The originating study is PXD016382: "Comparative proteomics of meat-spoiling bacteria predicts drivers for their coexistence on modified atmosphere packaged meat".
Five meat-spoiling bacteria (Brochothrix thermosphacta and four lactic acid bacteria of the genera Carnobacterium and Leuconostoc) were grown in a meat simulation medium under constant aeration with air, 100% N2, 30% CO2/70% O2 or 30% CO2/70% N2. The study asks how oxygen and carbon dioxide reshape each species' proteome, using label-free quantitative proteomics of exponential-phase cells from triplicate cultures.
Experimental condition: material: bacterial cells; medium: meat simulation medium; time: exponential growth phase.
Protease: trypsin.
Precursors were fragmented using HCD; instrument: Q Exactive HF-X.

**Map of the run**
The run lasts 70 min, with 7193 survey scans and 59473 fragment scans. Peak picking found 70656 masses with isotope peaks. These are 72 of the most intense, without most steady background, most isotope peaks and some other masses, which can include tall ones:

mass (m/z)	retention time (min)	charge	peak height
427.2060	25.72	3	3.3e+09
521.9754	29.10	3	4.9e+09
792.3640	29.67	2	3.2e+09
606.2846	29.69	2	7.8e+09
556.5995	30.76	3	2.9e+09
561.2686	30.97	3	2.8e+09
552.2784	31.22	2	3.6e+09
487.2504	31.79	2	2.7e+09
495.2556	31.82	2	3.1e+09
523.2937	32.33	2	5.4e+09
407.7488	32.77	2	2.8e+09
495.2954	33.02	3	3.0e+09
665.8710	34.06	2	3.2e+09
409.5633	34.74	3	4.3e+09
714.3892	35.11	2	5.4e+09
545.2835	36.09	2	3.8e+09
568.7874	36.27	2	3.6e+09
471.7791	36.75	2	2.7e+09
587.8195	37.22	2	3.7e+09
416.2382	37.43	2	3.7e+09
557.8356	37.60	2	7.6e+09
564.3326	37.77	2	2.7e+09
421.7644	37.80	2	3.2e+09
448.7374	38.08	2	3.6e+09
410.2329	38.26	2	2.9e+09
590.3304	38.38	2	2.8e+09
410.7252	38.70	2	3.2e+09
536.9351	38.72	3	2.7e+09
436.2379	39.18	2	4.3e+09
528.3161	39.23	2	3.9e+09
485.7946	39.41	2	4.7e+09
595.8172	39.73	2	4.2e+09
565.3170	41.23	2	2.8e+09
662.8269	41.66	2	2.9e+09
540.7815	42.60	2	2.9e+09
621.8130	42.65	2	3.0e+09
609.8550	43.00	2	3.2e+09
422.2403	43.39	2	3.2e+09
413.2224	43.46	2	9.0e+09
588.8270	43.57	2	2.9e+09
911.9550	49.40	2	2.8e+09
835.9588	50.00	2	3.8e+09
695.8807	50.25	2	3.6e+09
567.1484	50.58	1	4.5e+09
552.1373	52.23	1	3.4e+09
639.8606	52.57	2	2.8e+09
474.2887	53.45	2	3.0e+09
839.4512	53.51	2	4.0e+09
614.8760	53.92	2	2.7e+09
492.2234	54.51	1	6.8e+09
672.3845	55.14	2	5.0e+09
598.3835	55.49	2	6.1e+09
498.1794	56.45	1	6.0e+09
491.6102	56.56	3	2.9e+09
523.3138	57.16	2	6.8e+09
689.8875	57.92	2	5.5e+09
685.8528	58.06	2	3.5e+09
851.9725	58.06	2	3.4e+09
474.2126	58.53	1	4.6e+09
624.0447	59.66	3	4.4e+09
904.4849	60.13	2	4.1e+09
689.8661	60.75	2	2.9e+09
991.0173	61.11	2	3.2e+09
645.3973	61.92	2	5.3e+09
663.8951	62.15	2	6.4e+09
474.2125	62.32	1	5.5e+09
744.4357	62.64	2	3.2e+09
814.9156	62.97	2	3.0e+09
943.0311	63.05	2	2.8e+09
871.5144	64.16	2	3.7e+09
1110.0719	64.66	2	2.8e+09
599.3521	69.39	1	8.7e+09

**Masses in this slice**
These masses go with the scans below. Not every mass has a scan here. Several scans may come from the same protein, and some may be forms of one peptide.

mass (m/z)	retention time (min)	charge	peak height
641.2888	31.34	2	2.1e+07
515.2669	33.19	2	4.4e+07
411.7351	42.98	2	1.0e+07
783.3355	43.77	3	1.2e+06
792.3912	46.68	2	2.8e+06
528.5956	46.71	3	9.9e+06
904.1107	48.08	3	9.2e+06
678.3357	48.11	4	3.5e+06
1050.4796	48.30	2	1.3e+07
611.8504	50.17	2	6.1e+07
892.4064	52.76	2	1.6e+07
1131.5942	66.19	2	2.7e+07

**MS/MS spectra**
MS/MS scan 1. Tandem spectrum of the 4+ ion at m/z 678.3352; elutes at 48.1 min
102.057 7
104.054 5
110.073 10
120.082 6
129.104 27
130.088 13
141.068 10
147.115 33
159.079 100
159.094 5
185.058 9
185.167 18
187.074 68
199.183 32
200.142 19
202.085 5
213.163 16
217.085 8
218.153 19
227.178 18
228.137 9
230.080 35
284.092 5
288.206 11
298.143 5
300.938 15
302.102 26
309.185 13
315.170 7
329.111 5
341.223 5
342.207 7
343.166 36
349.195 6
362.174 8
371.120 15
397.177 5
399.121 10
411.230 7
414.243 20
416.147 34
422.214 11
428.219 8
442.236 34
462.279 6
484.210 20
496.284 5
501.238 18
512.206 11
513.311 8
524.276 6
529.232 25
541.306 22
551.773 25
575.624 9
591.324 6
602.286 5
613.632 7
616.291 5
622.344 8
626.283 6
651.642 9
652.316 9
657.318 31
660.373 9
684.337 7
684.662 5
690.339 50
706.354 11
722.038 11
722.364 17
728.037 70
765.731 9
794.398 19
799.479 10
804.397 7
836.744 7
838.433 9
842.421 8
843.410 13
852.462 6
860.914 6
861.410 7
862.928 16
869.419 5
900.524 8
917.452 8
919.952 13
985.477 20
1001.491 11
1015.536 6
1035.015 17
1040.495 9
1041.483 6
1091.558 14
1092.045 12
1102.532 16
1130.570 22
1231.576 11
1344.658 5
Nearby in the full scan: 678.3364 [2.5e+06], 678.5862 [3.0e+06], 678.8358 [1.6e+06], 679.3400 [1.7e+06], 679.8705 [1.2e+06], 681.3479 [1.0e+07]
Best hit: DADNIIVMNHGSVIETGTHDELMAK
Posterior probability: 0.99
Other possibilities: -
Source protein: ABC transporter ATP-binding protein/permease (MX635_03200, A0AAW8RCQ7)
Fragment annotation: 147.115 = y1 +K; 218.153 = y2 +A; 349.195 = y3 +M; 462.279 = y4 +L; 591.324 = y5 +E; 706.354 = y6 +D; 843.410 = y7 +H; 422.214 = y7^2; 1001.491 = y9 +GT; 1102.532 = y10 +T; 551.773 = y10^2; 1231.576 = y11 +E; 616.291 = y11^2; 1344.658 = y12 +I; 722.364 = y13^2 +V; 794.398 = y15^2 +GS; 862.928 = y16^2 +H; 575.624 = y16^3; 919.952 = y17^2 +N; 613.632 = y17^3; 985.477 = y18^2 +M; 657.318 = y18^3; 1035.015 = y19^2 +V; 690.339 = y19^3; 1091.558 = y20^2 +I; 728.037 = y20^3; 765.731 = y21^3 +I; 187.074 = b2 +DA; 302.102 = b3 +D; 416.147 = b4 +N; 529.232 = b5 +I; 129.104 = y1-18; 130.088 = y1-17; 200.142 = y2-18; 284.092 = b3-18; 399.121 = b4-17; 512.206 = b5-17; 159.079 = a2; 501.238 = a5; 185.167 = internal IV-28; 199.183 = internal II-28; 202.085 = internal DN-28; 213.163 = internal IV; 227.178 = internal II; 228.137 = internal NI; 230.080 = internal DN; 341.223 = internal NII; 342.207 = internal VIE; 343.166 = internal DNI; 102.057 = E immonium; 104.054 = M immonium; 110.073 = H immonium

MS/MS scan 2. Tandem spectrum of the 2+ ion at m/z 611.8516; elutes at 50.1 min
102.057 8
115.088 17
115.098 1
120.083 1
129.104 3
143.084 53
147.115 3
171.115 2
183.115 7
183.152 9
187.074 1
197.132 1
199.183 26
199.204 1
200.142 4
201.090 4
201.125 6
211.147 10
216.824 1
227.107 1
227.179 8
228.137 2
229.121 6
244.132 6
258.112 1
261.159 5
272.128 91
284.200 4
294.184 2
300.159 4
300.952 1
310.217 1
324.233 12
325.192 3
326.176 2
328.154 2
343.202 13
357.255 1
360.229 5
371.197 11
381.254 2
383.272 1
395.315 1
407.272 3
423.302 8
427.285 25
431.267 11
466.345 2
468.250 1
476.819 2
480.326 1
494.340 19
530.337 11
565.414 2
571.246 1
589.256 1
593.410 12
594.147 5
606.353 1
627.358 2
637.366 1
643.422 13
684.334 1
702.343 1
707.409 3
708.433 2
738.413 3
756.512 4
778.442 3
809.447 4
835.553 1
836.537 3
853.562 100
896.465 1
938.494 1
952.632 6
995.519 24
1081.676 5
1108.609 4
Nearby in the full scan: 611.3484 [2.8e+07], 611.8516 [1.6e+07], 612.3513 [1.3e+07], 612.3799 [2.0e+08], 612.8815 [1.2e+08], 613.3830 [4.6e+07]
Best hit: ILGEATTEIFK isolated at M+1
Posterior probability: 0.90
Other possibilities: -
Source protein: ABC transporter ATP-binding protein/permease (MX635_03200, A0AAW8RCQ7)
Fragment annotation: 147.115 = y1 +K; 294.184 = y2 +F; 407.272 = y3 +I; 637.366 = y5 +TE; 738.413 = y6 +T; 809.447 = y7 +A; 938.494 = y8 +E; 995.519 = y9 +G; 1108.609 = y10 +L; 227.179 = b2 +IL; 284.200 = b3 +G; 129.104 = y1-18; 199.183 = a2; 102.057 = E immonium; 120.083 = F immonium

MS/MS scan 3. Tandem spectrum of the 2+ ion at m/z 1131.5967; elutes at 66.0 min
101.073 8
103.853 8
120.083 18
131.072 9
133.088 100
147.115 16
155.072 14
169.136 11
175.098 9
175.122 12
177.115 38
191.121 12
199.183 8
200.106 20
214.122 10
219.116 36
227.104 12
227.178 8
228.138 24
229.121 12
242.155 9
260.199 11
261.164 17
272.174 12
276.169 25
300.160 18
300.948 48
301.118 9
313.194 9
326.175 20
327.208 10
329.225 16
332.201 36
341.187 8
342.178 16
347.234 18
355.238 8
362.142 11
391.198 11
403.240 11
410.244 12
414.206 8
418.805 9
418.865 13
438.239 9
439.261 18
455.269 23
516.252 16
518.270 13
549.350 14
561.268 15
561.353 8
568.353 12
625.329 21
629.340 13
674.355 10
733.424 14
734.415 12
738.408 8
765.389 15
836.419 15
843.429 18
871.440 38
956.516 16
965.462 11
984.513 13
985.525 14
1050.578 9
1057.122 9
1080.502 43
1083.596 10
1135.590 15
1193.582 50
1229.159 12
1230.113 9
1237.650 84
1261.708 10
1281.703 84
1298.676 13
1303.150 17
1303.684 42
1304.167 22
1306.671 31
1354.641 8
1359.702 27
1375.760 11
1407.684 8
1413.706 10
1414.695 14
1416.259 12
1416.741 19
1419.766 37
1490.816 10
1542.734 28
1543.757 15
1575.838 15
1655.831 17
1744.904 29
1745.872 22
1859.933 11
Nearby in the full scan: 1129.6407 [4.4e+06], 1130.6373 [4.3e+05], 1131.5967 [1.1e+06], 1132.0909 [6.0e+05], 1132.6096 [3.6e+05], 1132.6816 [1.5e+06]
Best hit: AFLADPEVLILDEATSSVDTR
Posterior probability: 0.99
Other possibilities: -
Source protein: ABC transporter ATP-binding protein/permease (MX635_03200, A0AAW8RCQ7)
Fragment annotation: 175.122 = y1 +R; 276.169 = y2 +T; 391.198 = y3 +D; 765.389 = y7; 836.419 = y8 +A; 965.462 = y9 +E; 1080.502 = y10 +D; 1193.582 = y11 +L; 1306.671 = y12 +I; 1419.766 = y13 +L; 1744.904 = y16 +PEV; 1859.933 = y17 +D; 219.116 = b2 +AF; 332.201 = b3 +L; 403.240 = b4 +A; 518.270 = b5 +D; 843.429 = b8 +PEV; 956.516 = b9 +L; 191.121 = a2; 300.160 = internal LAD; 326.175 = internal PEV; 439.261 = internal PEVL; 120.083 = F immonium

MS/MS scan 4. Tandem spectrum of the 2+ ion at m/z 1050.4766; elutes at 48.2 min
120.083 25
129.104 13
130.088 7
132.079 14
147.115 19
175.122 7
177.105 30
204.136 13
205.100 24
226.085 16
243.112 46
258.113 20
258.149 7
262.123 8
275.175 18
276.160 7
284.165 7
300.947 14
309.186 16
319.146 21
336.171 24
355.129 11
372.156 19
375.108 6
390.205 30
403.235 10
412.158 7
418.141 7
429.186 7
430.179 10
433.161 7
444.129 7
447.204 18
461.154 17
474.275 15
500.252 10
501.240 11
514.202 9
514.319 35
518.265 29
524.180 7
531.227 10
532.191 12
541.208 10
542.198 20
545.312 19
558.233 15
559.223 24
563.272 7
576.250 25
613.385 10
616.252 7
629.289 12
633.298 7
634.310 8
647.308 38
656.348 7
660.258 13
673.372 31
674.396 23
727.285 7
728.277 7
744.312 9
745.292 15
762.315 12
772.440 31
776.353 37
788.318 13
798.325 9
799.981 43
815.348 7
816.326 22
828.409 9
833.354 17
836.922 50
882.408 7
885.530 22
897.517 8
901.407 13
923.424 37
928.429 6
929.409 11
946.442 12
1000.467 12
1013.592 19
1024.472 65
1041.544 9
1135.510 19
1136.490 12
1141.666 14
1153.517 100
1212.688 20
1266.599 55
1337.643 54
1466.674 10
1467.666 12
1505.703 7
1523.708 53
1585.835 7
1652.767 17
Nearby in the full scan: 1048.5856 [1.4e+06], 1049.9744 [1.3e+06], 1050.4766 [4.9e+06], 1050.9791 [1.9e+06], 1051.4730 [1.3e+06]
Best hit: GFNQEGEAIETFEEQNEK isolated at M+1
Posterior probability: 0.99
Other possibilities: -
Source protein: ABC transporter ATP-binding protein/permease (MX635_03200, A0AAW8RCQ7)
Fragment annotation: 147.115 = y1 +K; 276.160 = y2 +E; 390.205 = y3 +N; 518.265 = y4 +Q; 647.308 = y5 +E; 776.353 = y6 +E; 923.424 = y7 +F; 1024.472 = y8 +T; 1153.517 = y9 +E; 1266.599 = y10 +I; 1337.643 = y11 +A; 1466.674 = y12 +E; 1523.708 = y13 +G; 1652.767 = y14 +E; 205.100 = b2 +GF; 319.146 = b3 +N; 447.204 = b4 +Q; 576.250 = b5 +E; 762.315 = b7 +GE; 833.354 = b8 +A; 946.442 = b9 +I; 129.104 = y1-18; 130.088 = y1-17; 258.149 = y2-18; 500.252 = y4-18; 501.240 = y4-17; 1135.510 = y9-18; 1136.490 = y9-17; 1505.703 = y13-18; 430.179 = b4-17; 558.233 = b5-18; 559.223 = b5-17; 744.312 = b7-18; 745.292 = b7-17; 815.348 = b8-18; 816.326 = b8-17; 928.429 = b9-18; 929.409 = b9-17; 177.105 = a2; 243.112 = internal NQ; 258.113 = internal QE; 262.123 = internal FN; 372.156 = internal NQE; 120.083 = F immonium; 1467.666 = y12 iso1

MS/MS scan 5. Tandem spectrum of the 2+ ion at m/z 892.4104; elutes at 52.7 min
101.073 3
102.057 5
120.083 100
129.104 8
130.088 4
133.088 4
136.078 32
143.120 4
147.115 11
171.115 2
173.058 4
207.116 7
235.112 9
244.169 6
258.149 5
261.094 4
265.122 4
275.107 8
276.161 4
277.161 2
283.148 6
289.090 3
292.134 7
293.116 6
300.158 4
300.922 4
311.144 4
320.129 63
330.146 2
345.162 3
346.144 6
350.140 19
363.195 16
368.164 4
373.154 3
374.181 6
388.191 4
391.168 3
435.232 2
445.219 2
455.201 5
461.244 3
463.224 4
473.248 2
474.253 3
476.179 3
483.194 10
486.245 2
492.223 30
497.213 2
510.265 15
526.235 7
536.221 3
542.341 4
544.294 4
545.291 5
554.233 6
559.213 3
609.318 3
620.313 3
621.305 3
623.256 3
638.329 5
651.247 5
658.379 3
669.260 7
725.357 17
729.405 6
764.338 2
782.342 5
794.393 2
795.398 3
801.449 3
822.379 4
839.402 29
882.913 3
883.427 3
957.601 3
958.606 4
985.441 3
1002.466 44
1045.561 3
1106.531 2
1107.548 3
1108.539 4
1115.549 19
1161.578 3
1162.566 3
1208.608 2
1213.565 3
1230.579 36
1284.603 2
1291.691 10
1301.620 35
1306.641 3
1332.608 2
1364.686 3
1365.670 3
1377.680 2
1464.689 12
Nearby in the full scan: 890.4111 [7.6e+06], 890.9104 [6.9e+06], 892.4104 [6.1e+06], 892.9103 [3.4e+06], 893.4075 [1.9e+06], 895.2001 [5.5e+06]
Best hit: DGFYADLYNSQFSEK
Posterior probability: 0.99
Other possibilities: -
Source protein: ABC transporter ATP-binding protein/permease (MX635_03200, A0AAW8RCQ7)
Fragment annotation: 147.115 = y1 +K; 276.161 = y2 +E; 363.195 = y3 +S; 510.265 = y4 +F; 638.329 = y5 +Q; 725.357 = y6 +S; 839.402 = y7 +N; 1002.466 = y8 +Y; 1115.549 = y9 +L; 1230.579 = y10 +D; 1301.620 = y11 +A; 1464.689 = y12 +Y; 173.058 = b2 +DG; 320.129 = b3 +F; 483.194 = b4 +Y; 554.233 = b5 +A; 669.260 = b6 +D; 782.342 = b7 +L; 129.104 = y1-18; 130.088 = y1-17; 258.149 = y2-18; 620.313 = y5-18; 822.379 = y7-17; 985.441 = y8-17; 1213.565 = y10-17; 1284.603 = y11-17; 536.221 = b5-18; 651.247 = b6-18; 764.338 = b7-18; 292.134 = a3; 455.201 = a4; 526.235 = a5; 207.116 = internal YA-28; 235.112 = internal YA; 277.161 = internal LY; 283.148 = internal FY-28; 300.158 = internal ADL; 311.144 = internal FY; 330.146 = internal NSQ; 350.140 = internal YAD; 368.164 = internal GFY; 463.224 = internal YADL; 497.213 = internal FYAD; 101.073 = Q immonium; 102.057 = E immonium; 120.083 = F immonium; 136.078 = Y immonium

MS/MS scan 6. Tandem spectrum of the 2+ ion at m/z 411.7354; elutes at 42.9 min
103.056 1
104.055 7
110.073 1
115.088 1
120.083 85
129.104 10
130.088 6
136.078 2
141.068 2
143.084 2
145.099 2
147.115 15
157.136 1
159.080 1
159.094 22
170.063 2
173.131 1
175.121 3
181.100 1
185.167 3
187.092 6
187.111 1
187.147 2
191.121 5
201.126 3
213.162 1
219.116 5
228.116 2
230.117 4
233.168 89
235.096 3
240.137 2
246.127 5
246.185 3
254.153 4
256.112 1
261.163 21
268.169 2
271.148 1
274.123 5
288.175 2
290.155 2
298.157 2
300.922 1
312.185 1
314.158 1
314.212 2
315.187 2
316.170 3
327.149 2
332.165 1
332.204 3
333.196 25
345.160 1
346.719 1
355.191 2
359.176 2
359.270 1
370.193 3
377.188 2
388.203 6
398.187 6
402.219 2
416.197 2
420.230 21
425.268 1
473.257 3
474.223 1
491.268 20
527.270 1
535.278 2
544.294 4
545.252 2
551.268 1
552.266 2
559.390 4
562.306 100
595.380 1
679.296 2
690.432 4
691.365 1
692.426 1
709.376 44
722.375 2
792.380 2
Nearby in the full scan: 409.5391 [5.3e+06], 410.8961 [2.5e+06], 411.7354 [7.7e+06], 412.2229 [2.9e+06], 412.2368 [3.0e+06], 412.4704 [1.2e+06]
Best hit: LFAASWK
Posterior probability: 0.99
Other possibilities: -
Source protein: ABC transporter ATP-binding protein/permease (MX635_03200, A0AAW8RCQ7)
Fragment annotation: 147.115 = y1 +K; 333.196 = y2 +W; 420.230 = y3 +S; 491.268 = y4 +A; 562.306 = y5 +A; 709.376 = y6 +F; 355.191 = y6^2; 261.163 = b2 +LF; 332.204 = b3 +A; 129.104 = y1-18; 130.088 = y1-17; 315.187 = y2-18; 316.170 = y2-17; 402.219 = y3-18; 473.257 = y4-18; 544.294 = y5-18; 691.365 = y6-18; 233.168 = a2; 115.088 = internal AA-28; 141.068 = internal AS-18; 143.084 = internal AA; 159.080 = internal AS; 191.121 = internal FA-28; 219.116 = internal FA; 230.117 = internal AAS; 246.127 = internal SW-28; 256.112 = internal SW-18; 274.123 = internal SW; 290.155 = internal FAA; 327.149 = internal ASW-18; 345.160 = internal ASW; 377.188 = internal FAAS; 416.197 = internal AASW; 120.083 = F immonium; 159.094 = W immonium

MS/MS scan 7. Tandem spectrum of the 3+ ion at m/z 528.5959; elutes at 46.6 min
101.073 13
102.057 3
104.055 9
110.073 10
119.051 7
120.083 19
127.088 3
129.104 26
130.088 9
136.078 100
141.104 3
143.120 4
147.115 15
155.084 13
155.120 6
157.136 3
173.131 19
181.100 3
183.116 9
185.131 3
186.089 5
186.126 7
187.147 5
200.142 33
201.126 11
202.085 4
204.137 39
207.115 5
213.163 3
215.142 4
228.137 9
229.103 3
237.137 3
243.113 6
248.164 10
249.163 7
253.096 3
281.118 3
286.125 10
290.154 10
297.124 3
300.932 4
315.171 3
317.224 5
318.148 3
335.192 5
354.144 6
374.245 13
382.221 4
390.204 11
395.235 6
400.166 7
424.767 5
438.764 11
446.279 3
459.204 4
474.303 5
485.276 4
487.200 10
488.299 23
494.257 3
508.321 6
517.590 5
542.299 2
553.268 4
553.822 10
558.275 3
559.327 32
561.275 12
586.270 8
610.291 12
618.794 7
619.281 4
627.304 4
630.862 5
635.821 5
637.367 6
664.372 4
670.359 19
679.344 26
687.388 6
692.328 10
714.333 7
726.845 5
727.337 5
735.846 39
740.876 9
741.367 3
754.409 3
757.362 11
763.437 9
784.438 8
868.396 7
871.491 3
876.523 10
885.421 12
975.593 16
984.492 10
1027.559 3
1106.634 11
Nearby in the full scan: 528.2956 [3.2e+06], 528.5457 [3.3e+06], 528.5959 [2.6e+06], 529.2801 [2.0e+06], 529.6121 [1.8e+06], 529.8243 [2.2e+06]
Best hit: ISFDHVQFGYGEGK
Posterior probability: 0.99
Other possibilities: -
Source protein: ABC transporter ATP-binding protein/permease (MX635_03200, A0AAW8RCQ7)
Fragment annotation: 147.115 = y1 +K; 204.137 = y2 +G; 390.204 = y4 +GE; 553.268 = y5 +Y; 610.291 = y6 +G; 757.362 = y7 +F; 885.421 = y8 +Q; 984.492 = y9 +V; 561.275 = y10^2 +H; 618.794 = y11^2 +D; 692.328 = y12^2 +F; 735.846 = y13^2 +S; 201.126 = b2 +IS; 129.104 = y1-18; 130.088 = y1-17; 186.126 = y2-18; 315.171 = y3-18; 868.396 = y8-17; 726.845 = y13-18^2; 727.337 = y13-17^2; 183.116 = b2-18; 173.131 = a2; 400.166 = internal FDH; 487.200 = internal SFDH; 101.073 = Q immonium; 102.057 = E immonium; 110.073 = H immonium; 120.083 = F immonium; 136.078 = Y immonium
Probable second peptide in the scan: LYLHHVLVMPGYQGQGLGK/4 at m/z 528.29, with 317.224 = y3; 374.245 = y4; 559.327 = y6; 687.388 = y7; 763.437 = b6; 876.523 = b7; 975.593 = b8; 1106.634 = b9

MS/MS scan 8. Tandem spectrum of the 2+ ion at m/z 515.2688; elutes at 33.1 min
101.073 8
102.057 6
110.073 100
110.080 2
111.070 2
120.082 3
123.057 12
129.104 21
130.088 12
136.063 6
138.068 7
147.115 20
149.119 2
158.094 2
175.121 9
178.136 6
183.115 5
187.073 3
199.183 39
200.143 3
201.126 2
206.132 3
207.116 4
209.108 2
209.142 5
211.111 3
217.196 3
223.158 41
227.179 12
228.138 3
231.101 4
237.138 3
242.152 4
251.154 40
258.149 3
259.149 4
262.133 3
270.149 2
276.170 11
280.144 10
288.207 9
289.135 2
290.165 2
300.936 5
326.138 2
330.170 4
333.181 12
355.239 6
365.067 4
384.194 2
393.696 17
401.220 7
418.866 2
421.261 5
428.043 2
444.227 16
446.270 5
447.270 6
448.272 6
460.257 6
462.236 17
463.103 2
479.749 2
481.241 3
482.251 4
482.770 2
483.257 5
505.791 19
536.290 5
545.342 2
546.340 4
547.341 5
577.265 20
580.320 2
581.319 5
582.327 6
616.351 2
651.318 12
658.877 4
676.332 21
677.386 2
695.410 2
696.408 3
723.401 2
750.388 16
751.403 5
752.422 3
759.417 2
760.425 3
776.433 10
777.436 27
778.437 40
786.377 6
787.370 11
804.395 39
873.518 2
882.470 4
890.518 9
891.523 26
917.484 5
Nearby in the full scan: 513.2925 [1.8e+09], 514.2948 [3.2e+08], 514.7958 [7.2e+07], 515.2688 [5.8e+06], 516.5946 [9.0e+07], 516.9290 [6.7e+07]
Best hit: AAHVDDFVR
Posterior probability: 0.99
Other possibilities: -
Source protein: ABC transporter ATP-binding protein/permease (MX635_03200, A0AAW8RCQ7)
Fragment annotation: 175.121 = y1 +R; 421.261 = y3 +FV; 536.290 = y4 +D; 651.318 = y5 +D; 750.388 = y6 +V; 444.227 = y7^2 +H; 479.749 = y8^2 +A; 280.144 = b3 +AAH; 158.094 = y1-17; 262.133 = b3-18; 110.073 = H immonium; 120.082 = F immonium
Probable second peptide in the scan: IIQVDGETR/2 at m/z 515.79, with 227.179 = b2; 276.170 = y2; 355.239 = b3; 462.236 = y4; 577.265 = y5; 676.332 = y6; 804.395 = y7; 917.484 = y8

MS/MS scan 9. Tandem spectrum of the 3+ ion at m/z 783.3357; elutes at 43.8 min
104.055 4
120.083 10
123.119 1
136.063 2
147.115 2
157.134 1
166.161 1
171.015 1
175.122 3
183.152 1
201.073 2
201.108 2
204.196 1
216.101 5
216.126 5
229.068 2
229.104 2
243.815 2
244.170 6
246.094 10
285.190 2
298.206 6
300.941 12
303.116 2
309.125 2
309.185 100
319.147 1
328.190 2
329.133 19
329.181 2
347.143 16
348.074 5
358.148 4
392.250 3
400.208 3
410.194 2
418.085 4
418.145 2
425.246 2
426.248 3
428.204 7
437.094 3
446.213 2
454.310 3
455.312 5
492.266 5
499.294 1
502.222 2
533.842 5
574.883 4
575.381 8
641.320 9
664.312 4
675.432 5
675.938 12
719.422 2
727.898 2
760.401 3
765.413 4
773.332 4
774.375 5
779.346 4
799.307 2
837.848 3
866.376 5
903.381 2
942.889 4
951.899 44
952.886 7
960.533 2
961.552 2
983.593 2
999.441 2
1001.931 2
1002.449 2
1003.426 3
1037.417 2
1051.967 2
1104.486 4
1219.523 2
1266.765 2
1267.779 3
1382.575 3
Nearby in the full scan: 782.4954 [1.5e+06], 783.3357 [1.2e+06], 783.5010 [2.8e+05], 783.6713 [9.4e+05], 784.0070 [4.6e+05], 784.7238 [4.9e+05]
Best hit: MNTVPMEYYDTHSN[Deamidated]GDVMSR
Posterior probability: 0.98
Other possibilities: -
Source protein: ABC transporter ATP-binding protein/permease (MX635_03200, A0AAW8RCQ7)
Fragment annotation: 175.122 = y1 +R; 492.266 = y4 +VMS; 664.312 = y6 +GD; 779.346 = y7 +N[Deamidated]; 866.376 = y8 +S; 1003.426 = y9 +H; 502.222 = y9^2; 1104.486 = y10 +T; 1219.523 = y11 +D; 1382.575 = y12 +Y; 773.332 = y13^2 +Y; 837.848 = y14^2 +E; 903.381 = y15^2 +M; 951.899 = y16^2 +P; 1051.967 = y18^2 +TV; 246.094 = b2 +MN; 347.143 = b3 +T; 446.213 = b4 +V; 942.889 = y16-18^2; 229.068 = b2-17; 329.133 = b3-18; 428.204 = b4-18; 319.147 = a3; 358.148 = internal PME; 799.307 = internal PMEYYD; 104.055 = M immonium

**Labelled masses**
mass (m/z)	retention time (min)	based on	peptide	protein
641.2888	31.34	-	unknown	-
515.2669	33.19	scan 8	AAHVDDFVR	ABC transporter ATP-binding protein/permease (A0AAW8RCQ7)
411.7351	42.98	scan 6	LFAASWK	ABC transporter ATP-binding protein/permease (A0AAW8RCQ7)
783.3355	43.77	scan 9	MNTVPMEYYDTHSN[Deamidated]GDVMSR	ABC transporter ATP-binding protein/permease (A0AAW8RCQ7)
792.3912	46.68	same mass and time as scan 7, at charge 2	ISFDHVQFGYGEGK	ABC transporter ATP-binding protein/permease (A0AAW8RCQ7)
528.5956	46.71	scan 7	ISFDHVQFGYGEGK	ABC transporter ATP-binding protein/permease (A0AAW8RCQ7)
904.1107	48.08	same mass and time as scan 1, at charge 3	DADNIIVMNHGSVIETGTHDELMAK	ABC transporter ATP-binding protein/permease (A0AAW8RCQ7)
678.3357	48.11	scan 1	DADNIIVMNHGSVIETGTHDELMAK	ABC transporter ATP-binding protein/permease (A0AAW8RCQ7)
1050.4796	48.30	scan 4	GFNQEGEAIETFEEQNEK isolated at M+1	ABC transporter ATP-binding protein/permease (A0AAW8RCQ7)
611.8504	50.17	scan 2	ILGEATTEIFK isolated at M+1	ABC transporter ATP-binding protein/permease (A0AAW8RCQ7)
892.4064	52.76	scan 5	DGFYADLYNSQFSEK	ABC transporter ATP-binding protein/permease (A0AAW8RCQ7)
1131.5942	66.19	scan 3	AFLADPEVLILDEATSSVDTR	ABC transporter ATP-binding protein/permease (A0AAW8RCQ7)

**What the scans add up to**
- Scans 1, 2, 3, 4, 5, 6, 7, 8 and 9: 9 peptides of ABC transporter ATP-binding protein/permease (MX635_03200, A0AAW8RCQ7). These scans cover residues 71-81, 150-169, 261-285, 386-399, 501-509, 539-559 and 589-628 of its 631 residues.